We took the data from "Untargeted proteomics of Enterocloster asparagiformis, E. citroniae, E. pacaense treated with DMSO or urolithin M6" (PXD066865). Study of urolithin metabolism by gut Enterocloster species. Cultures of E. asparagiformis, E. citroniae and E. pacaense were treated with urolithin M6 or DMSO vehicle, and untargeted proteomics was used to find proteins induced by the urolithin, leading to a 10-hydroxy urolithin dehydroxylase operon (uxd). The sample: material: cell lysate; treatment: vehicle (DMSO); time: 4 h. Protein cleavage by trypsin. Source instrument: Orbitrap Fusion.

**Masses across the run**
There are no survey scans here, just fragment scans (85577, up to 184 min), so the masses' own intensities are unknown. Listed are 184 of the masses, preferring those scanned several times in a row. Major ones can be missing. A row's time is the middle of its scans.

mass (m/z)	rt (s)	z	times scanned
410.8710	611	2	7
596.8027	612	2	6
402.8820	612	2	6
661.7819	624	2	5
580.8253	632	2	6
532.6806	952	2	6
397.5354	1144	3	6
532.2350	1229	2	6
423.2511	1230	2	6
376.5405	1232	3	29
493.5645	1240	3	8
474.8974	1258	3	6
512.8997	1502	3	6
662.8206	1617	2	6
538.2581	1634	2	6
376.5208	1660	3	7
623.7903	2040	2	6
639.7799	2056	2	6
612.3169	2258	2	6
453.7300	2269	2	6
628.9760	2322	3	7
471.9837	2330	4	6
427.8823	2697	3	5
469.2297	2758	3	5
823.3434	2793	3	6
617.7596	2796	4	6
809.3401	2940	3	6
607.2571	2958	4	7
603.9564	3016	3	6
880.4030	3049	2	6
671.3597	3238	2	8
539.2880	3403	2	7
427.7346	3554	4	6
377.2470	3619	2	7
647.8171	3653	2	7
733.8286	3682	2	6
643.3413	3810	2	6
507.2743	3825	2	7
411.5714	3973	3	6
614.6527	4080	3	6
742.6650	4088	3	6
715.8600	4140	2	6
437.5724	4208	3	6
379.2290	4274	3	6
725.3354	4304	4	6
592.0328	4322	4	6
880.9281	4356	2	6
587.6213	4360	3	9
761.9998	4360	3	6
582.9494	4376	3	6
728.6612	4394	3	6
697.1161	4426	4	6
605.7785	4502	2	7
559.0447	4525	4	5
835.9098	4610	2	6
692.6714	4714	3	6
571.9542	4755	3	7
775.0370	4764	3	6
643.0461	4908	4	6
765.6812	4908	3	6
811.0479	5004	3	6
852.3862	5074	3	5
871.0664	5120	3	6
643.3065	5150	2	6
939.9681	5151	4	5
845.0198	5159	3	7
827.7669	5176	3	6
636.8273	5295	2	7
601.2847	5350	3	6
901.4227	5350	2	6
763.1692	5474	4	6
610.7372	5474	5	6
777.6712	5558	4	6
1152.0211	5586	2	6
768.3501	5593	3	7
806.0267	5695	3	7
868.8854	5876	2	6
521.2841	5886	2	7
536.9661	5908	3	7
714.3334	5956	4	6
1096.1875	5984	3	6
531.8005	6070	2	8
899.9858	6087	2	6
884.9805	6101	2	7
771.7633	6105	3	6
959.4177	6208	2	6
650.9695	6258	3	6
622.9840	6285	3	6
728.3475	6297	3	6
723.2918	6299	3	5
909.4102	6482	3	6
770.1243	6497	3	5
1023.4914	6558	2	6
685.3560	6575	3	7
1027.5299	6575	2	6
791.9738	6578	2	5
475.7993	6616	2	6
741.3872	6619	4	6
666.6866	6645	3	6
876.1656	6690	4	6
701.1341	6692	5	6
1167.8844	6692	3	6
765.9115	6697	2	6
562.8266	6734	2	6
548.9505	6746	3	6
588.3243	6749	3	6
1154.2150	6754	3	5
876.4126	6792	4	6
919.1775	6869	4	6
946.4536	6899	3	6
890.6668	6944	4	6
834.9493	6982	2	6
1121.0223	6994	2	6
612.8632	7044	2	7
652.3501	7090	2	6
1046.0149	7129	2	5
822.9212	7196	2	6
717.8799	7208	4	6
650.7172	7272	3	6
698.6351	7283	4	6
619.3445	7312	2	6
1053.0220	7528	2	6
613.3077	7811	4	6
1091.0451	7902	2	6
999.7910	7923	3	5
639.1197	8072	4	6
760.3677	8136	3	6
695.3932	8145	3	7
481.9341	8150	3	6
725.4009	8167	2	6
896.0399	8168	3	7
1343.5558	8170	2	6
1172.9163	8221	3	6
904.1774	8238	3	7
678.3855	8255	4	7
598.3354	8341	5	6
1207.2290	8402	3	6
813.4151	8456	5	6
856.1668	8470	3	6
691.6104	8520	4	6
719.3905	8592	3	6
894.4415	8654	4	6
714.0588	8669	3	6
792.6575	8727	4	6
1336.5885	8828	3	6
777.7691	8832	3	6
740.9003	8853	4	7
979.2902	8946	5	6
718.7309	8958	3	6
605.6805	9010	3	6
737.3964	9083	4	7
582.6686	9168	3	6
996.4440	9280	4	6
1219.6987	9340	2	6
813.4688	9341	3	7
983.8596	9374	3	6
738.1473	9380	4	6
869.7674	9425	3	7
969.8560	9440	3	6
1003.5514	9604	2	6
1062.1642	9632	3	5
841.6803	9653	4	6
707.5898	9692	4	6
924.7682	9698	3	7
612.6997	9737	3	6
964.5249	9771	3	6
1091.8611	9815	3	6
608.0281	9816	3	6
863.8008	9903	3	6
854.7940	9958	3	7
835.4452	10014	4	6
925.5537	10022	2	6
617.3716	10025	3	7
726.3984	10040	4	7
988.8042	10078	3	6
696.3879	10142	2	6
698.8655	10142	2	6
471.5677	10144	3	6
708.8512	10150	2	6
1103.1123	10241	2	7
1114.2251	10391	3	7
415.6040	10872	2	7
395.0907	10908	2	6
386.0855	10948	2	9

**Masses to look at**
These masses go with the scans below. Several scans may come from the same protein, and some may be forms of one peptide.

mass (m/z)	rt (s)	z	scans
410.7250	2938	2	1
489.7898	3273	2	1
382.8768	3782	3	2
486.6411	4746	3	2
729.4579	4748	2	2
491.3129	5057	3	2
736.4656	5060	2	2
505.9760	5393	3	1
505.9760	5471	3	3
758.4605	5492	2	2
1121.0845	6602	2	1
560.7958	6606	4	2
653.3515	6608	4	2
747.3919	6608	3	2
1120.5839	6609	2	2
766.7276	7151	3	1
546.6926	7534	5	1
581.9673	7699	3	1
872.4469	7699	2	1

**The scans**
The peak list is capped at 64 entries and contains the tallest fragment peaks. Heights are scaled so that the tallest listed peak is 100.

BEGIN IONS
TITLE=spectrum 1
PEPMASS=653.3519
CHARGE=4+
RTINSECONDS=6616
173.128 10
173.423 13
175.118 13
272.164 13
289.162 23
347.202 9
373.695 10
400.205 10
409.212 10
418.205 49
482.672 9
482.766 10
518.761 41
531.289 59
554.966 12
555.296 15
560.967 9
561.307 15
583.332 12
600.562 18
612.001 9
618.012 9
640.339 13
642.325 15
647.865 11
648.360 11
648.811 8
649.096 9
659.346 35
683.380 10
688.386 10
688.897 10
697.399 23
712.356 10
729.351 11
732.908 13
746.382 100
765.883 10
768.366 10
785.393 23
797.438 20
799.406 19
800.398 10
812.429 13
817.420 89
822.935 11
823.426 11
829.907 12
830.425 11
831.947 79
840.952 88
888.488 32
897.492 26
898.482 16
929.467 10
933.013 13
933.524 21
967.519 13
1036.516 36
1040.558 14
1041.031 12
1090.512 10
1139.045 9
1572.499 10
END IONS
Possible identities:
* EIKRPDKDAQLVAESIASQLENR, probability 99%
Peak assignments: 175.12 = y_1, 289.16 = y_2, 418.21 = y_3, 531.29 = y_4, 659.35 = y_5, 746.38 = y_6, 373.70 = y_6++, 817.42 = y_7, 409.21 = y_7++, 647.87 = b_11++, 697.40 = b_12++, 732.91 = b_13++, 797.44 = b_14++, 840.95 = b_15++, 560.97 = b_15+++, 897.49 = b_16++, 933.01 = b_17++, 1040.56 = b_19++, 642.33 = y_5-NH3, 729.35 = y_6-NH3, 799.41 = y_7-H2O, 800.40 = y_7-NH3, 400.21 = y_7-H2O++, 482.77 = b_8-H2O++, 688.39 = b_12-H2O++, 831.95 = b_15-H2O++, 888.49 = b_16-H2O++, 967.52 = b_18-H2O++, 649.10 = precursor-NH3++++, 561.31 = b_15+++ iso1

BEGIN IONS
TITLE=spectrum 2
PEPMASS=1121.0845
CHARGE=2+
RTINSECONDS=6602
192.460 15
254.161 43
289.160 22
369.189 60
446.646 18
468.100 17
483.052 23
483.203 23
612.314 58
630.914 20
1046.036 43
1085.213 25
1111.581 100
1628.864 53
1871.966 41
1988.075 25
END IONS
Possible identities:
* RPDKDAQLVAESIASQLENR picked at isotope +1, probability 60%
Peak assignments: 289.16 = y_2, 1628.86 = y_15, 1871.97 = y_17, 254.16 = b_2, 369.19 = b_3, 612.31 = b_5, 1111.58 = precursor-H2O++

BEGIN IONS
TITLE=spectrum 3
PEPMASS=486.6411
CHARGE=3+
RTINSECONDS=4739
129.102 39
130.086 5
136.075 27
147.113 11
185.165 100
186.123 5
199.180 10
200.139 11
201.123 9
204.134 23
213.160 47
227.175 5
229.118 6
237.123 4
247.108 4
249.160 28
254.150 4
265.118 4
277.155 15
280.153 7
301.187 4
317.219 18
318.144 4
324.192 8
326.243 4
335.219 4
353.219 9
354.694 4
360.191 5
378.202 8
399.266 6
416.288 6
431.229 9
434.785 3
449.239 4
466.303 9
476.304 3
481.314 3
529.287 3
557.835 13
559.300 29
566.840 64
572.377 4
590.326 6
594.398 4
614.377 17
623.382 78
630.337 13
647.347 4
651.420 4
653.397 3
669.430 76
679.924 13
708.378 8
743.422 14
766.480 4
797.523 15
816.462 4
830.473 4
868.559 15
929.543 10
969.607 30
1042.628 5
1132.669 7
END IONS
Possible identities:
* VIIYTAKPGVVIGK, probability 99%
Peak assignments: 147.11 = y_1, 204.13 = y_2, 317.22 = y_3, 416.29 = y_4, 572.38 = y_6, 669.43 = y_7, 335.22 = y_7++, 797.52 = y_8, 399.27 = y_8++, 868.56 = y_9, 434.79 = y_9++, 969.61 = y_10, 1132.67 = y_11, 566.84 = y_11++, 623.38 = y_12++, 679.92 = y_13++, 213.16 = b_2, 326.24 = b_3, 1042.63 = b_10, 129.10 = y_1-H2O, 130.09 = y_1-NH3, 186.12 = y_2-H2O, 476.30 = y_10-H2O++, 557.84 = y_11-H2O++, 614.38 = y_12-H2O++, 185.17 = a_2, 199.18 = int(II-CO), 200.14 = int(AK), 227.18 = int(II), 237.12 = int(YT-CO), 247.11 = int(YT-H2O), 249.16 = int(IY-CO), 254.15 = int(PGV), 265.12 = int(YT), 277.16 = int(IY), 301.19 = int(TAK), 353.22 = int(PGVV), 360.19 = int(IYT-H2O), 378.20 = int(IYT), 449.24 = int(IYTA), 466.30 = int(PGVVI), 136.08 = Imm-Y

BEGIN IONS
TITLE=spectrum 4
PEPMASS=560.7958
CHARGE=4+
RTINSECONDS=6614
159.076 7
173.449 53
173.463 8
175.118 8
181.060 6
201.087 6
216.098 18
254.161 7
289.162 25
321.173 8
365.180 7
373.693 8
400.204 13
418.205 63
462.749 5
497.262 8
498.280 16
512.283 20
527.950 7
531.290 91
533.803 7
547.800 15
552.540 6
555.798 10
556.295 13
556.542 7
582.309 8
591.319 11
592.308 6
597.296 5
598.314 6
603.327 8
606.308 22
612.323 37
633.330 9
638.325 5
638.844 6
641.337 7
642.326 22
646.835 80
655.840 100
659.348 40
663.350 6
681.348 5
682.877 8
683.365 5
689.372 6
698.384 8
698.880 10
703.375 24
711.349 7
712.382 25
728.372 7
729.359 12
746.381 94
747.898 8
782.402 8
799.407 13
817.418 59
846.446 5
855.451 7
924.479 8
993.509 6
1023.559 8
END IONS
Compared with scan 1, the neutral mass is about 370.22 Da lighter. Shared peaks include that scan's y_1, y_2, y_3, y_4, y_5, y_6, y_6++ and y_7. Moved by the same mass, divided by the ion's charge: that scan's b_11++ to 462.75 (b_8++ here), b_12++ to 512.28 (b_9++ here), b_13++ to 547.80 (b_10++ here), b_14++ to 612.32 (b_11++ here), b_15++ to 655.84 (b_12++ here).
Possible identities:
* RPDKDAQLVAESIASQLENR, probability 99%
Peak assignments: 175.12 = y_1, 289.16 = y_2, 418.21 = y_3, 531.29 = y_4, 659.35 = y_5, 746.38 = y_6, 373.69 = y_6++, 817.42 = y_7, 254.16 = b_2, 462.75 = b_8++, 1023.56 = b_9, 512.28 = b_9++, 547.80 = b_10++, 612.32 = b_11++, 655.84 = b_12++, 712.38 = b_13++, 747.90 = b_14++, 527.95 = b_15+++, 855.45 = b_16++, 641.34 = y_5-H2O, 642.33 = y_5-NH3, 321.17 = y_5-H2O++, 728.37 = y_6-H2O, 729.36 = y_6-NH3, 365.18 = y_6-NH3++, 799.41 = y_7-H2O, 400.20 = y_7-H2O++, 646.84 = b_12-H2O++, 703.38 = b_13-H2O++, 846.45 = b_16-H2O++, 556.30 = precursor-H2O++++, 556.54 = precursor-NH3++++, 159.08 = int(AS), 201.09 = int(AE), 216.10 = int(SQ)

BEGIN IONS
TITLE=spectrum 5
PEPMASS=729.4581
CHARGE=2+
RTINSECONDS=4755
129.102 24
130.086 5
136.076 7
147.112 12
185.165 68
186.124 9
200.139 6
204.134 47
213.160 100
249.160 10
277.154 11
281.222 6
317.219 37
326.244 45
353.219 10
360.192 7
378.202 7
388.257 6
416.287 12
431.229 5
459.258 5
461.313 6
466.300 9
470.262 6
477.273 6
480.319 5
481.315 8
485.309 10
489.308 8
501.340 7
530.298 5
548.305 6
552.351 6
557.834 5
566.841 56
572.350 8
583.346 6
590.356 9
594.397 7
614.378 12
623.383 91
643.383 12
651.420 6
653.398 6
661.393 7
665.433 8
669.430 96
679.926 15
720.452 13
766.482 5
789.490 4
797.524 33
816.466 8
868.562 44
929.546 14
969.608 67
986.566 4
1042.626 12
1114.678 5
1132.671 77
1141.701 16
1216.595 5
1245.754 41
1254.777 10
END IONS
Same neutral mass as scan 3, in a different charge state and at about the same time. Shared peaks include that scan's y_7, y_8, y_9, y_10, y_11, y_11++, y_12++ and y_13++.
Possible identities:
* VIIYTAKPGVVIGK, probability 99%
Peak assignments: 147.11 = y_1, 204.13 = y_2, 317.22 = y_3, 416.29 = y_4, 669.43 = y_7, 797.52 = y_8, 868.56 = y_9, 969.61 = y_10, 485.31 = y_10++, 1132.67 = y_11, 566.84 = y_11++, 1245.75 = y_12, 623.38 = y_12++, 679.93 = y_13++, 213.16 = b_2, 326.24 = b_3, 489.31 = b_4, 590.36 = b_5, 661.39 = b_6, 789.49 = b_7, 1042.63 = b_10, 1141.70 = b_11, 1254.78 = b_12, 129.10 = y_1-H2O, 130.09 = y_1-NH3, 186.12 = y_2-H2O, 557.83 = y_11-H2O++, 614.38 = y_12-H2O++, 572.35 = b_5-H2O, 643.38 = b_6-H2O, 185.17 = a_2, 461.31 = a_4, 720.45 = precursor-H2O++, 200.14 = int(AK), 249.16 = int(IY-CO), 277.15 = int(IY), 353.22 = int(PGVV), 360.19 = int(IYT-H2O), 378.20 = int(IYT), 466.30 = int(PGVVI), 136.08 = Imm-Y

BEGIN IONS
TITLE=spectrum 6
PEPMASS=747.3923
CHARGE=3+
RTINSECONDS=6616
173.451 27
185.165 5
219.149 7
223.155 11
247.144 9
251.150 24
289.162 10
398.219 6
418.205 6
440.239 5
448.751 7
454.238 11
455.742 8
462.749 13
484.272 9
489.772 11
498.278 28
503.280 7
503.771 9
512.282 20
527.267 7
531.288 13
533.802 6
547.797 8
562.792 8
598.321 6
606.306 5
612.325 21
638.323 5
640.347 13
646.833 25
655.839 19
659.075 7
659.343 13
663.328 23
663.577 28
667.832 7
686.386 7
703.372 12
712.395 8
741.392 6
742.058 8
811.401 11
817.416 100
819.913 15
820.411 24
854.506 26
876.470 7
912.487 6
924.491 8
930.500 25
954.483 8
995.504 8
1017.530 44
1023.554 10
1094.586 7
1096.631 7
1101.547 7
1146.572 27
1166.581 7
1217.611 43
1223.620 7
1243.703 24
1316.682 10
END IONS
The same neutral mass as scan 4, at another charge and at about the same time. The peaks in common include that scan's b_10++, b_11++, b_12++, y_2, y_3, y_4, y_5 and y_7.
Possible identities:
* RPDKDAQLVAESIASQLENR, probability 99%
Peak assignments: 289.16 = y_2, 418.21 = y_3, 531.29 = y_4, 659.34 = y_5, 817.42 = y_7, 930.50 = y_8, 1017.53 = y_9, 1146.57 = y_10, 1217.61 = y_11, 1316.68 = y_12, 811.40 = b_7, 924.49 = b_8, 462.75 = b_8++, 1023.55 = b_9, 512.28 = b_9++, 1094.59 = b_10, 547.80 = b_10++, 612.33 = b_11++, 655.84 = b_12++, 912.49 = y_8-H2O, 454.24 = b_8-NH3++, 503.28 = b_9-H2O++, 503.77 = b_9-NH3++, 646.83 = b_12-H2O++, 703.37 = b_13-H2O++, 741.39 = precursor-H2O+++

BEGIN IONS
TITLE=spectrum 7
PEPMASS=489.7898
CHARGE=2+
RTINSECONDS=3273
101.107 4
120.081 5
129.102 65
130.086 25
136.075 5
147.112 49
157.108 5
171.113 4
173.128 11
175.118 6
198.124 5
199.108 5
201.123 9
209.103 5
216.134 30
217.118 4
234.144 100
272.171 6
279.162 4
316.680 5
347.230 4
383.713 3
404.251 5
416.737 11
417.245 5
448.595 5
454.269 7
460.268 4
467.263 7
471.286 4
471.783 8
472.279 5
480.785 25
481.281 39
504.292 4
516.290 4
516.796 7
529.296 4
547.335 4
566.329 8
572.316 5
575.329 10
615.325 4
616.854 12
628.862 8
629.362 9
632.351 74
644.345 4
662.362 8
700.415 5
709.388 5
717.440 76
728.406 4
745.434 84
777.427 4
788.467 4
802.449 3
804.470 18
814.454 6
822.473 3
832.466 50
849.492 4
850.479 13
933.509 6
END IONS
Possible identities:
* RLFSAGISK, probability 99%
Peak assignments: 147.11 = y_1, 234.14 = y_2, 347.23 = y_3, 404.25 = y_4, 709.39 = y_7, 822.47 = y_8, 504.29 = b_4, 575.33 = b_5, 632.35 = b_6, 316.68 = b_6++, 745.43 = b_7, 832.47 = b_8, 416.74 = b_8++, 129.10 = y_1-H2O, 130.09 = y_1-NH3, 216.13 = y_2-H2O, 217.12 = y_2-NH3, 279.16 = b_5-H2O++, 615.33 = b_6-NH3, 728.41 = b_7-NH3, 814.45 = b_8-H2O, 547.34 = a_5, 717.44 = a_7, 804.47 = a_8, 480.79 = precursor-H2O++, 481.28 = precursor-NH3++, 171.11 = int(GI), 173.13 = int(IS-CO), 201.12 = int(IS), 101.11 = Imm-K, 120.08 = Imm-F

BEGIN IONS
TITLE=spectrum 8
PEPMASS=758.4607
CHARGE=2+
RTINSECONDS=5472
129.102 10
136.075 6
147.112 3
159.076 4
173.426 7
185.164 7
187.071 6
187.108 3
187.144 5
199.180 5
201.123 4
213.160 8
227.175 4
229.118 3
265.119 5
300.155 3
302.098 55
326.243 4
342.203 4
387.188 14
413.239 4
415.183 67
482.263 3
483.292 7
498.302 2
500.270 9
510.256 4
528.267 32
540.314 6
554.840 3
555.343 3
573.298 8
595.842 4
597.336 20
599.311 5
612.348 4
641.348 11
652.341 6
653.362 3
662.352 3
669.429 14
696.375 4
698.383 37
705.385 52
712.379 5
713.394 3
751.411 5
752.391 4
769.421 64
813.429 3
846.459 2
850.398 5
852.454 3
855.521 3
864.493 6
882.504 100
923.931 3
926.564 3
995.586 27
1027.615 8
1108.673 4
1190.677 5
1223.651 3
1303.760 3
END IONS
Possible identities:
* VIIYTAK(+58.01)PGVVIGK, probability 40%
Peak assignments: 147.11 = y_1, 669.43 = y_7, 855.52 = y_8, 926.56 = y_9, 1027.62 = y_10, 1190.68 = y_11, 595.84 = y_11++, 1303.76 = y_12, 213.16 = b_2, 326.24 = b_3, 129.10 = y_1-H2O, 187.11 = y_2-NH3, 185.16 = a_2, 136.08 = Imm-Y

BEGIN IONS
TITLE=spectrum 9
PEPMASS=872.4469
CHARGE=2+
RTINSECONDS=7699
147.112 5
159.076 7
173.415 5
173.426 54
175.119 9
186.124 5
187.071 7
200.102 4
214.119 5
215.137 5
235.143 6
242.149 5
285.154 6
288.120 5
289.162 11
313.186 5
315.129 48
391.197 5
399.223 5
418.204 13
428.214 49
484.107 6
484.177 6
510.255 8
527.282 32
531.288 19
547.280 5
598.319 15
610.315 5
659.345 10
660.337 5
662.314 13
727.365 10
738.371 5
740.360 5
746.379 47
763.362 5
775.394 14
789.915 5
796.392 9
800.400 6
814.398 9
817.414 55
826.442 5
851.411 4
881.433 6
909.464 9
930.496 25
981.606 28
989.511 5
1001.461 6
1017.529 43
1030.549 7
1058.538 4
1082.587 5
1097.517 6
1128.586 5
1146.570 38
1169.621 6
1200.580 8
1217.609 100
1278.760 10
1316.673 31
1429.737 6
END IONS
Relative to scan 4, this peptide measures about 496.27 Da lighter. Shared peaks include that scan's y_1, y_2, y_3, y_4, y_5, y_6 and y_7. Shifted by that mass: scan 4's b_9 to 527.28 (b_5 here).
Possible identities:
* DAQLVAESIASQLENR, probability 99%
Peak assignments: 175.12 = y_1, 289.16 = y_2, 418.20 = y_3, 531.29 = y_4, 659.35 = y_5, 746.38 = y_6, 817.41 = y_7, 930.50 = y_8, 1017.53 = y_9, 1146.57 = y_10, 1217.61 = y_11, 1316.67 = y_12, 187.07 = b_2, 315.13 = b_3, 428.21 = b_4, 527.28 = b_5, 598.32 = b_6, 727.37 = b_7, 814.40 = b_8, 1200.58 = y_11-NH3, 510.26 = b_5-NH3, 909.46 = b_9-H2O, 159.08 = a_2, 200.10 = int(AQ), 242.15 = int(QL), 288.12 = int(AES), 313.19 = int(AQL)

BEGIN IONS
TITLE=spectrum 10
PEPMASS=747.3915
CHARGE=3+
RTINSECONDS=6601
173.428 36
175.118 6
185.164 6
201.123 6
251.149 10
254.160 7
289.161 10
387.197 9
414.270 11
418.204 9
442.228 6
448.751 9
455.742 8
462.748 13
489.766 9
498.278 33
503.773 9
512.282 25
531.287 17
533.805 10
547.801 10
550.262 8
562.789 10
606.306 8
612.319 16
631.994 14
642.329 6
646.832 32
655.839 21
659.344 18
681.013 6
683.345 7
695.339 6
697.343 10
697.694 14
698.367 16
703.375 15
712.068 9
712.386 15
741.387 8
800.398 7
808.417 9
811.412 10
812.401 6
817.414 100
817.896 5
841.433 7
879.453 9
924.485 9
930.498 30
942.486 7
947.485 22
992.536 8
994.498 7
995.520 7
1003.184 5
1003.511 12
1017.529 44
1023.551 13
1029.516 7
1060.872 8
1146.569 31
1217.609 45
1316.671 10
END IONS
Same neutral mass as scan 4, in a different charge state and at about the same time. Recurring here: that scan's b_12++, b_13++, y_1, y_2, y_3, y_4, y_5 and y_7.
Possible identities:
* RPDKDAQLVAESIASQLENR, probability 99%
Peak assignments: 175.12 = y_1, 289.16 = y_2, 418.20 = y_3, 531.29 = y_4, 659.34 = y_5, 817.41 = y_7, 930.50 = y_8, 1017.53 = y_9, 1146.57 = y_10, 1217.61 = y_11, 1316.67 = y_12, 254.16 = b_2, 683.35 = b_6, 811.41 = b_7, 924.49 = b_8, 462.75 = b_8++, 1023.55 = b_9, 512.28 = b_9++, 547.80 = b_10++, 655.84 = b_12++, 712.39 = b_13++, 800.40 = y_7-NH3, 503.77 = b_9-NH3++, 646.83 = b_12-H2O++, 703.38 = b_13-H2O++, 741.39 = precursor-H2O+++, 201.12 = int(SI)

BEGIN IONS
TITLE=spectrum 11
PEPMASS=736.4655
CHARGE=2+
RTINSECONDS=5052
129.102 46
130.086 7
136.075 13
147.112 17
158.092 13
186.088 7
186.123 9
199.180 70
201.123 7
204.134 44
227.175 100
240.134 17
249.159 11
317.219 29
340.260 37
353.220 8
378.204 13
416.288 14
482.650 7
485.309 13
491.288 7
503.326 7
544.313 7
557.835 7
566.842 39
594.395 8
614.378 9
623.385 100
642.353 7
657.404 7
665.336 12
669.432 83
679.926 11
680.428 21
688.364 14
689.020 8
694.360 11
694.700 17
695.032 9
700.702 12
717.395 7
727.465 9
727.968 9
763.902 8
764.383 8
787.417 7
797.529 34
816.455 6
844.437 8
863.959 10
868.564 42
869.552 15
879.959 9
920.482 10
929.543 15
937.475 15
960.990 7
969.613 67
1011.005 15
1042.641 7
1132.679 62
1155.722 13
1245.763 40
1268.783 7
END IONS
Possible identities:
* IIIYTAKPGVVIGK, probability 99%
Peak assignments: 147.11 = y_1, 204.13 = y_2, 317.22 = y_3, 416.29 = y_4, 669.43 = y_7, 797.53 = y_8, 868.56 = y_9, 969.61 = y_10, 485.31 = y_10++, 1132.68 = y_11, 566.84 = y_11++, 1245.76 = y_12, 623.39 = y_12++, 679.93 = y_13++, 227.18 = b_2, 340.26 = b_3, 503.33 = b_4, 1155.72 = b_11, 129.10 = y_1-H2O, 130.09 = y_1-NH3, 186.12 = y_2-H2O, 557.84 = y_11-H2O++, 614.38 = y_12-H2O++, 657.40 = b_6-H2O, 199.18 = a_2, 727.47 = precursor-H2O++, 353.22 = int(PGVV), 378.20 = int(IYT), 491.29 = int(IIYT), 136.08 = Imm-Y, 727.97 = precursor-H2O++ iso1

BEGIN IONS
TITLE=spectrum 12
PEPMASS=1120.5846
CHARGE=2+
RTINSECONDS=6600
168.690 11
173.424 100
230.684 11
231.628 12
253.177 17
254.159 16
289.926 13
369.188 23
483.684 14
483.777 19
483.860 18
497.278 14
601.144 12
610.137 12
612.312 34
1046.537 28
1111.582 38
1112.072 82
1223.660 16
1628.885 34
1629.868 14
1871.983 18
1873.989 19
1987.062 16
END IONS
Possible identities:
* RPDKDAQLVAESIASQLENR, probability 90%
Peak assignments: 1628.89 = y_15, 1871.98 = y_17, 254.16 = b_2, 369.19 = b_3, 497.28 = b_4, 612.31 = b_5, 1223.66 = b_11, 1111.58 = precursor-H2O++, 1112.07 = precursor-NH3++

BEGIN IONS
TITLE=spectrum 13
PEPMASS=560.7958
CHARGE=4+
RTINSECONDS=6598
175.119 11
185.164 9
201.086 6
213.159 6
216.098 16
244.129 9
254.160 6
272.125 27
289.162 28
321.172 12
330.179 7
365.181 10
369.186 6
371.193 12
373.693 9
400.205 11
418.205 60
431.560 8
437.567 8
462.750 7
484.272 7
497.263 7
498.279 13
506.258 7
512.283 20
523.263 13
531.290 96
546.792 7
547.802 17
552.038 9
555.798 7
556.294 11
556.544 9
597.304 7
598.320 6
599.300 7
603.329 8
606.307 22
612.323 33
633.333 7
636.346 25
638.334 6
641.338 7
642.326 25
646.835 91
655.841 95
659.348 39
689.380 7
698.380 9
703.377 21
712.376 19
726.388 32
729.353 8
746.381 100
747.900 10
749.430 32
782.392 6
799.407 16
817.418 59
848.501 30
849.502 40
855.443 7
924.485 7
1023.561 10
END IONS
Same precursor as scan 4 and at about the same time. Shared peaks include scan 4's y_1, y_2, y_3, y_4, y_5, y_6, y_6++ and y_7.
Possible identities:
* RPDKDAQLVAESIASQLENR, probability 99%
Peak assignments: 175.12 = y_1, 289.16 = y_2, 418.21 = y_3, 531.29 = y_4, 659.35 = y_5, 330.18 = y_5++, 746.38 = y_6, 373.69 = y_6++, 817.42 = y_7, 254.16 = b_2, 369.19 = b_3, 924.49 = b_8, 462.75 = b_8++, 1023.56 = b_9, 512.28 = b_9++, 547.80 = b_10++, 612.32 = b_11++, 655.84 = b_12++, 437.57 = b_12+++, 712.38 = b_13++, 747.90 = b_14++, 855.44 = b_16++, 641.34 = y_5-H2O, 642.33 = y_5-NH3, 321.17 = y_5-H2O++, 729.35 = y_6-NH3, 365.18 = y_6-NH3++, 799.41 = y_7-H2O, 400.21 = y_7-H2O++, 646.84 = b_12-H2O++, 703.38 = b_13-H2O++, 556.29 = precursor-H2O++++, 556.54 = precursor-NH3++++, 185.16 = int(LV-CO), 201.09 = int(AE), 213.16 = int(LV), 216.10 = int(SQ), 244.13 = int(DK), 371.19 = int(QLE)

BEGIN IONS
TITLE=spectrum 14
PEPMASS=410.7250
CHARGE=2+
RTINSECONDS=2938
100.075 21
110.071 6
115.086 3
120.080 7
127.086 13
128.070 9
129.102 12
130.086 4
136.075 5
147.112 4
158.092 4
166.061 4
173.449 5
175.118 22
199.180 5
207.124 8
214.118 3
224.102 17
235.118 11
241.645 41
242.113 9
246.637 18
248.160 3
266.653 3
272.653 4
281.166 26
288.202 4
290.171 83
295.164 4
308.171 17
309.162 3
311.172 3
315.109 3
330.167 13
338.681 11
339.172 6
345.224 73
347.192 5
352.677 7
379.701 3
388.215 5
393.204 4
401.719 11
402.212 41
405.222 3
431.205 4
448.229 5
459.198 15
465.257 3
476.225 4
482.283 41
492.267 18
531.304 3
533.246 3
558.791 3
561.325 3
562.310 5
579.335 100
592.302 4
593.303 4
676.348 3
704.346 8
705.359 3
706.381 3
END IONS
Possible identities:
* (+27.99)-VNPHGLR, probability 90%
Peak assignments: 175.12 = y_1, 288.20 = y_2, 345.22 = y_3, 482.28 = y_4, 241.65 = y_4++, 579.34 = y_5, 290.17 = y_5++, 347.19 = y_6++, 128.07 = b_1, 242.11 = b_2, 476.23 = b_4, 533.25 = b_5, 158.09 = y_1-NH3, 465.26 = y_4-NH3, 562.31 = y_5-NH3, 676.35 = y_6-NH3, 338.68 = y_6-NH3++, 224.10 = b_2-H2O, 459.20 = b_4-NH3, 100.08 = a_1, 214.12 = a_2, 311.17 = a_3, 448.23 = a_4, 401.72 = precursor-H2O++, 402.21 = precursor-NH3++, 207.12 = int(PH-CO), 235.12 = int(PH), 308.17 = int(HGL), 405.22 = int(PHGL), 110.07 = Imm-H

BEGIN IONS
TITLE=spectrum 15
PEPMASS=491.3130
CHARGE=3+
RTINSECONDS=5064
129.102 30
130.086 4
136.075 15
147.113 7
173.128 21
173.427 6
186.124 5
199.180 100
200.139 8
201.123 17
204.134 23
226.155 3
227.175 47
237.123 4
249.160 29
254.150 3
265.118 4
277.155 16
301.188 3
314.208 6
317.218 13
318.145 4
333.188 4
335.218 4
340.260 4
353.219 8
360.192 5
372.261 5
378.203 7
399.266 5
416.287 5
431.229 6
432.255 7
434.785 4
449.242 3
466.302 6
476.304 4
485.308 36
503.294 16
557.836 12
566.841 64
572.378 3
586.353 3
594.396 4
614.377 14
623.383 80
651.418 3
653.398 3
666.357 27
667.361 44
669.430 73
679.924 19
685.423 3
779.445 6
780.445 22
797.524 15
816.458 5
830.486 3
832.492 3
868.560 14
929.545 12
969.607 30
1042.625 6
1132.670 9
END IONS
The same neutral mass as scan 11, in a different charge state and at about the same time. Recurring here: that scan's y_8, y_9, y_10, y_10++, y_11, y_11++, y_12++ and y_13++.
Possible identities:
* IIIYTAKPGVVIGK, probability 99%
Peak assignments: 147.11 = y_1, 204.13 = y_2, 317.22 = y_3, 416.29 = y_4, 572.38 = y_6, 669.43 = y_7, 335.22 = y_7++, 797.52 = y_8, 399.27 = y_8++, 868.56 = y_9, 434.79 = y_9++, 969.61 = y_10, 485.31 = y_10++, 1132.67 = y_11, 566.84 = y_11++, 623.38 = y_12++, 679.92 = y_13++, 227.18 = b_2, 340.26 = b_3, 129.10 = y_1-H2O, 130.09 = y_1-NH3, 186.12 = y_2-H2O, 476.30 = y_10-H2O++, 557.84 = y_11-H2O++, 614.38 = y_12-H2O++, 199.18 = a_2, 200.14 = int(AK), 226.16 = int(KP), 237.12 = int(YT-CO), 249.16 = int(IY-CO), 254.15 = int(PGV), 265.12 = int(YT), 277.16 = int(IY), 301.19 = int(TAK), 353.22 = int(PGVV), 360.19 = int(IYT-H2O), 378.20 = int(IYT), 449.24 = int(IYTA), 466.30 = int(PGVVI), 136.08 = Imm-Y
Another precursor seems to contribute: KLPDAIFVVDPKK, 3+, precursor 490.63. Ions: 372.26 = y_3, 586.35 = y_5, 685.42 = y_6, 832.49 = y_7

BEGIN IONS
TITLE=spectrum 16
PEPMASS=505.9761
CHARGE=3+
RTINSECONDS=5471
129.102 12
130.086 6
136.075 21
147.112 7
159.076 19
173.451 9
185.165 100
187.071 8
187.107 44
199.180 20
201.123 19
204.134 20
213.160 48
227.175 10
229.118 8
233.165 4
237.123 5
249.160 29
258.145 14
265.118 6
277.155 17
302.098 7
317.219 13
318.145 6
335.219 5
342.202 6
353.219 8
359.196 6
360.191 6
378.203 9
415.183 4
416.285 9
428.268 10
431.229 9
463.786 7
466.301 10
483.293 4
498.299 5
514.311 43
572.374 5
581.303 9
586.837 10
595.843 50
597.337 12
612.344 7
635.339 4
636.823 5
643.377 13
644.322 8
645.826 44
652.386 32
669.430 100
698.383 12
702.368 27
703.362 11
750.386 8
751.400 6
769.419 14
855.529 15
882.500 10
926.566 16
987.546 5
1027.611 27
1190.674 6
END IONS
Against scan 5, the neutral mass is about 58.00 Da heavier. Recurring here: that scan's b_2, y_1, y_2, y_3, y_4 and y_7. Shifted by that mass, divided by the ion's charge: that scan's y_8 to 855.53, y_9 to 926.57, y_10 to 1027.61, y_10++ to 514.31, y_11 to 1190.67.
Possible identities:
* VIIYTAK(+58.01)PGVVIGK, probability 75%
Peak assignments: 147.11 = y_1, 204.13 = y_2, 317.22 = y_3, 416.29 = y_4, 572.37 = y_6, 669.43 = y_7, 335.22 = y_7++, 855.53 = y_8, 428.27 = y_8++, 926.57 = y_9, 463.79 = y_9++, 1027.61 = y_10, 514.31 = y_10++, 1190.67 = y_11, 595.84 = y_11++, 652.39 = y_12++, 213.16 = b_2, 129.10 = y_1-H2O, 130.09 = y_1-NH3, 187.11 = y_2-NH3, 586.84 = y_11-H2O++, 643.38 = b_6-H2O, 185.17 = a_2, 199.18 = int(II-CO), 227.18 = int(II), 237.12 = int(YT-CO), 249.16 = int(IY-CO), 258.15 = int(AK(+58.01)), 265.12 = int(YT), 277.16 = int(IY), 353.22 = int(PGVV), 360.19 = int(IYT-H2O), 378.20 = int(IYT), 466.30 = int(PGVVI), 136.08 = Imm-Y

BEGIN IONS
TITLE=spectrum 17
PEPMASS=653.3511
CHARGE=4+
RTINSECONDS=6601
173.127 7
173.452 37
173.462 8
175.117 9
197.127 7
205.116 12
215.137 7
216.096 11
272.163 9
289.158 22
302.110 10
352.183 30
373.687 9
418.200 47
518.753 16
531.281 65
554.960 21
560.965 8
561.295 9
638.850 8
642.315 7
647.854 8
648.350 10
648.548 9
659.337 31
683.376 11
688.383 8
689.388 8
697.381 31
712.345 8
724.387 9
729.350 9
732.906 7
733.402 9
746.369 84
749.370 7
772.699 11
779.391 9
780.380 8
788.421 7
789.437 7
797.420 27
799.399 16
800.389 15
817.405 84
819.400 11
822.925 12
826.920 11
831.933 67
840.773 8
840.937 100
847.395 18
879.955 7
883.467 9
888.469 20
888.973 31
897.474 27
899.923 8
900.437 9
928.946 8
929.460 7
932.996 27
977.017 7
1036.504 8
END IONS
Same precursor as scan 1 and at about the same time. The peaks in common include that scan's y_1, y_2, y_3, y_4, y_5, y_6, y_6++ and y_7.
Possible identities:
* EIKRPDKDAQLVAESIASQLENR, probability 99%
Peak assignments: 175.12 = y_1, 289.16 = y_2, 418.20 = y_3, 531.28 = y_4, 659.34 = y_5, 746.37 = y_6, 373.69 = y_6++, 817.41 = y_7, 779.39 = y_14++, 647.85 = b_11++, 697.38 = b_12++, 732.91 = b_13++, 797.42 = b_14++, 840.94 = b_15++, 560.97 = b_15+++, 897.47 = b_16++, 933.00 = b_17++, 642.32 = y_5-NH3, 729.35 = y_6-NH3, 799.40 = y_7-H2O, 800.39 = y_7-NH3, 638.85 = b_11-H2O++, 688.38 = b_12-H2O++, 724.39 = b_13-NH3++, 788.42 = b_14-H2O++, 831.93 = b_15-H2O++, 888.47 = b_16-H2O++, 888.97 = b_16-NH3++, 215.14 = a_2, 216.10 = int(SQ), 561.30 = b_15+++ iso1, 648.35 = b_11++ iso1, 733.40 = b_13++ iso1

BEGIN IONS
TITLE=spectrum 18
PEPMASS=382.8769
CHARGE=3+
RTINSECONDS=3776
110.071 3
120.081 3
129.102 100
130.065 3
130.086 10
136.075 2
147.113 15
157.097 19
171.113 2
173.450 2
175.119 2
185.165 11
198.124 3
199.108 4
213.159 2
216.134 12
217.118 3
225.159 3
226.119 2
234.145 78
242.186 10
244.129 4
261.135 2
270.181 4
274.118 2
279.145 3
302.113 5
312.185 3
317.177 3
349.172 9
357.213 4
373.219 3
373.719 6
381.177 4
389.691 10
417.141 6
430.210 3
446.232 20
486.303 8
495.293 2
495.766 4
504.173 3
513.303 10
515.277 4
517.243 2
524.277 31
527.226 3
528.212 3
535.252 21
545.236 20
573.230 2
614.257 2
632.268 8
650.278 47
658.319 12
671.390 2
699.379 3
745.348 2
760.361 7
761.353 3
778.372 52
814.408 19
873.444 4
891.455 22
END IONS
Possible identities:
* VGVIKDWDSK, probability 99%
Peak assignments: 147.11 = y_1, 234.15 = y_2, 349.17 = y_3, 535.25 = y_4, 650.28 = y_5, 778.37 = y_6, 389.69 = y_6++, 891.46 = y_7, 446.23 = y_7++, 495.77 = y_8++, 524.28 = y_9++, 157.10 = b_2, 130.09 = y_1-NH3, 216.13 = y_2-H2O, 217.12 = y_2-NH3, 517.24 = y_4-H2O, 632.27 = y_5-H2O, 760.36 = y_6-H2O, 761.35 = y_6-NH3, 381.18 = y_6-NH3++, 873.44 = y_7-H2O, 515.28 = y_9-H2O++, 129.10 = a_2, 185.17 = int(VI-CO), 213.16 = int(VI), 242.19 = int(IK), 244.13 = int(KD), 270.18 = int(GVI), 274.12 = int(DW-CO), 302.11 = int(DW), 357.21 = int(IKD), 417.14 = int(DWD), 430.21 = int(KDW), 504.17 = int(DWDS), 545.24 = int(KDWD)

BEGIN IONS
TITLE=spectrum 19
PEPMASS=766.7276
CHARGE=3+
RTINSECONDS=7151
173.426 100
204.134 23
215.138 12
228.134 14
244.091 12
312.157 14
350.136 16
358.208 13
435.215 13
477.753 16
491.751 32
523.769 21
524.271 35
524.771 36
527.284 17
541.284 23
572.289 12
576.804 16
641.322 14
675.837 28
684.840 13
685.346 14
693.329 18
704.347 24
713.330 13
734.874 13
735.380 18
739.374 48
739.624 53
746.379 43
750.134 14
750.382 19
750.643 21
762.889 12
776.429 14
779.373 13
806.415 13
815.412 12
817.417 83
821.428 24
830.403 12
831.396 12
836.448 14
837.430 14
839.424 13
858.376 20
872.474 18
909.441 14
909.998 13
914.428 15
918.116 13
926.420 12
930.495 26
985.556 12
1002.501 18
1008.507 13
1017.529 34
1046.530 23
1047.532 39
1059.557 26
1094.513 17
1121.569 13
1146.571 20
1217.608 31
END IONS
Possible identities:
* RPDK(+58.01)DAQLVAESIASQLENR, probability 35%
Peak assignments: 746.38 = y_6, 817.42 = y_7, 930.50 = y_8, 1017.53 = y_9, 1146.57 = y_10, 1217.61 = y_11, 435.22 = b_7++, 491.75 = b_8++, 541.28 = b_9++, 576.80 = b_10++, 641.32 = b_11++, 684.84 = b_12++, 806.42 = y_15-NH3++, 675.84 = b_12-H2O++, 685.35 = b_12++ iso1

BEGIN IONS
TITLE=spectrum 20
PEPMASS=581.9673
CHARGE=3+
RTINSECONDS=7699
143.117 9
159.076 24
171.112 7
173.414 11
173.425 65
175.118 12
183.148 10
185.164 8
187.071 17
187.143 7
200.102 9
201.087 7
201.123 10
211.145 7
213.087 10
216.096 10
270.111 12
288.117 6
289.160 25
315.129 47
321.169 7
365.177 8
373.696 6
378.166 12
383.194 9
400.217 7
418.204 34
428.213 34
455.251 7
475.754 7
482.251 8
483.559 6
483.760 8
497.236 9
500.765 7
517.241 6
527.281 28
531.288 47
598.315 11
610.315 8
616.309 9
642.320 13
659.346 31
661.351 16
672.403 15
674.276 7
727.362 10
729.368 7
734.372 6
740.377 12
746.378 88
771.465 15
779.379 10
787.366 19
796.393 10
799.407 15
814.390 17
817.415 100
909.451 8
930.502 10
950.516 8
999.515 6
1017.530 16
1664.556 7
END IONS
Same neutral mass as scan 9, in a different charge state and at about the same time. The peaks in common include scan 9's y_2, y_3, y_4, y_5, y_6, y_7, y_8 and y_9.
Possible identities:
* DAQLVAESIASQLENR, probability 99%
Peak assignments: 175.12 = y_1, 289.16 = y_2, 418.20 = y_3, 531.29 = y_4, 659.35 = y_5, 746.38 = y_6, 373.70 = y_6++, 817.42 = y_7, 930.50 = y_8, 1017.53 = y_9, 187.07 = b_2, 315.13 = b_3, 428.21 = b_4, 527.28 = b_5, 598.32 = b_6, 727.36 = b_7, 814.39 = b_8, 642.32 = y_5-NH3, 321.17 = y_5-H2O++, 365.18 = y_6-NH3++, 799.41 = y_7-H2O, 999.52 = y_9-H2O, 159.08 = a_2, 400.22 = a_4, 143.12 = int(VA-CO), 171.11 = int(VA), 200.10 = int(AQ), 201.09 = int(AE), 201.12 = int(SI), 216.10 = int(SQ), 288.12 = int(AES)

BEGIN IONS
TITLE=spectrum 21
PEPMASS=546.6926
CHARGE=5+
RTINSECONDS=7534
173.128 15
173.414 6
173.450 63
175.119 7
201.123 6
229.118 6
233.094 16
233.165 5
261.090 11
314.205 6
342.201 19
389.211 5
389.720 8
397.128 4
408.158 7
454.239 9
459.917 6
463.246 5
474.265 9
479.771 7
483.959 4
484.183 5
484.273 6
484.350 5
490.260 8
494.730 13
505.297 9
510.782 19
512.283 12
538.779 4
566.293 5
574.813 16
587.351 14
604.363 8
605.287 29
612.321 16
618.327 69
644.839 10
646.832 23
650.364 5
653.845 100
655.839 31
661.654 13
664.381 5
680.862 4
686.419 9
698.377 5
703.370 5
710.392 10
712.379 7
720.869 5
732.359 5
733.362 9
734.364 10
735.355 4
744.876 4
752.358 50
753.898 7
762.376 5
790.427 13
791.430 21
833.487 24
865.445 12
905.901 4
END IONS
Relative to scan 4, this peptide measures about 489.27 Da heavier. Recurring here: that scan's b_9++, b_12++, b_13++ and y_1. Shifted by that mass, divided by the ion's charge: scan 4's y_6++ to 618.33 (y_10++ here).
Possible identities:
* RPDKDAQLVAESIASQLENRVSFR, probability 99%
Peak assignments: 175.12 = y_1, 664.38 = y_5, 389.72 = y_6++, 454.24 = y_7++, 510.78 = y_8++, 574.81 = y_9++, 618.33 = y_10++, 653.85 = y_11++, 710.39 = y_12++, 753.90 = y_13++, 512.28 = b_9++, 655.84 = b_12++, 712.38 = b_13++, 566.29 = y_9-NH3++, 644.84 = y_11-H2O++, 646.83 = b_12-H2O++, 703.37 = b_13-H2O++, 173.13 = int(SI-CO), 201.12 = int(SI)
Another precursor seems to contribute: LADVDAFLGEVGTTVK, 3+, precursor 545.63. Ions: 505.30 = y_5, 604.36 = y_6, 732.36 = b_7, 790.43 = y_8

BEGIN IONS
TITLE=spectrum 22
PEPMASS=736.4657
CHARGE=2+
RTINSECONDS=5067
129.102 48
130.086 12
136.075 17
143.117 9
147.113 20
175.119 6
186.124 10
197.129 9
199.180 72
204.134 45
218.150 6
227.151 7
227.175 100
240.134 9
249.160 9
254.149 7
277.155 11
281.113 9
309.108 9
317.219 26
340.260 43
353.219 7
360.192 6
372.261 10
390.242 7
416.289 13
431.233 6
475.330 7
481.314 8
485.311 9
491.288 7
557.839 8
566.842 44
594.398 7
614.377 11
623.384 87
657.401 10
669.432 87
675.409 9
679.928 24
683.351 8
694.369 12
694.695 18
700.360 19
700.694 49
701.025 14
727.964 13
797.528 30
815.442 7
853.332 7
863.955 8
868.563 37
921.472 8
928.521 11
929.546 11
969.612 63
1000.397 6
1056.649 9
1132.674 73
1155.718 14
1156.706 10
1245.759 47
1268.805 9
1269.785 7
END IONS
The same neutral mass as scan 15, at another charge and at about the same time. The peaks in common include scan 15's y_8, y_9, y_10, y_10++, y_11, y_11++, y_12++ and y_13++.
Possible identities:
* IIIYTAKPGVVIGK, probability 99%
Peak assignments: 147.11 = y_1, 204.13 = y_2, 317.22 = y_3, 416.29 = y_4, 669.43 = y_7, 797.53 = y_8, 868.56 = y_9, 969.61 = y_10, 485.31 = y_10++, 1132.67 = y_11, 566.84 = y_11++, 1245.76 = y_12, 623.38 = y_12++, 679.93 = y_13++, 227.18 = b_2, 340.26 = b_3, 675.41 = b_6, 1056.65 = b_10, 1155.72 = b_11, 1268.81 = b_12, 129.10 = y_1-H2O, 130.09 = y_1-NH3, 186.12 = y_2-H2O, 557.84 = y_11-H2O++, 614.38 = y_12-H2O++, 657.40 = b_6-H2O, 199.18 = a_2, 249.16 = int(IY-CO), 254.15 = int(PGV), 277.16 = int(IY), 353.22 = int(PGVV), 390.24 = int(IIY), 491.29 = int(IIYT), 136.08 = Imm-Y

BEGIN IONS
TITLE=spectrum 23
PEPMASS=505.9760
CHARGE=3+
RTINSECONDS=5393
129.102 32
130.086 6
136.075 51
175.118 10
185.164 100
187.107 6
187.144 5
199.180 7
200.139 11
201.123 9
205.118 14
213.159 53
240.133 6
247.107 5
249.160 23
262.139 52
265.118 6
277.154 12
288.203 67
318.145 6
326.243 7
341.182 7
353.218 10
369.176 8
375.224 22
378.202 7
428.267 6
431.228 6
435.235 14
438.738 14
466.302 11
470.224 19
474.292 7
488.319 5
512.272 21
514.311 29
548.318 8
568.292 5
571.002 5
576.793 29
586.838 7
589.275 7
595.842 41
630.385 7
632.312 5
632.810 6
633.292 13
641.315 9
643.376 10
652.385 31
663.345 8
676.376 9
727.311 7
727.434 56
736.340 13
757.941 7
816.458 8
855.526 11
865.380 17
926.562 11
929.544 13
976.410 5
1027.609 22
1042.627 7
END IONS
Possible identities: unidentified

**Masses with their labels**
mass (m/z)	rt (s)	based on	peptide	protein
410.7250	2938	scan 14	(+27.99)-VNPHGLR	rpsC
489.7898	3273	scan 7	RLFSAGISK	rpsC
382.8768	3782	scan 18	VGVIKDWDSK	rpsC
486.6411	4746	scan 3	VIIYTAKPGVVIGK	a variant or close relative of rpsC
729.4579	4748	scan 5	VIIYTAKPGVVIGK	a variant or close relative of rpsC
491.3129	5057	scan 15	IIIYTAKPGVVIGK	rpsC
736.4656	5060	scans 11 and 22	IIIYTAKPGVVIGK	rpsC
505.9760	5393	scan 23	unlabelled	-
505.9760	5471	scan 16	VIIYTAK(+58.01)PGVVIGK (uncertain)	a variant or close relative of rpsC, if the peptide is right
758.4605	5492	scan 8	VIIYTAK(+58.01)PGVVIGK (only a guess)	a variant or close relative of rpsC, if the peptide is right
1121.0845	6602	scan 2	RPDKDAQLVAESIASQLENR picked at isotope +1 (uncertain)	a variant or close relative of rpsC, if the peptide is right
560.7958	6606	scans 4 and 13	RPDKDAQLVAESIASQLENR	a variant or close relative of rpsC
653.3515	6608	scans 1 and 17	EIKRPDKDAQLVAESIASQLENR	a variant or close relative of rpsC
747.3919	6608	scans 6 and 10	RPDKDAQLVAESIASQLENR	a variant or close relative of rpsC
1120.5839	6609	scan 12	RPDKDAQLVAESIASQLENR	a variant or close relative of rpsC
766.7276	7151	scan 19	RPDK(+58.01)DAQLVAESIASQLENR (only a guess)	a variant or close relative of rpsC, if the peptide is right
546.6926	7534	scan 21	RPDKDAQLVAESIASQLENRVSFR	a variant or close relative of rpsC
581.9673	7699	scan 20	DAQLVAESIASQLENR	a variant or close relative of rpsC
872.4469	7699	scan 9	DAQLVAESIASQLENR	a variant or close relative of rpsC

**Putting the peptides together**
- Scans 1, 3, 4, 5, 6, 7, 9, 10, 11, 12, 13, 14, 15, 17, 18, 20, 21 and 22: 9 peptides of Small ribosomal subunit protein uS3 (rpsC, A0A3E2V8G9, Enterocloster citroniae) or of its close relatives. Scans 2, 8, 16 and 19 may belong here too.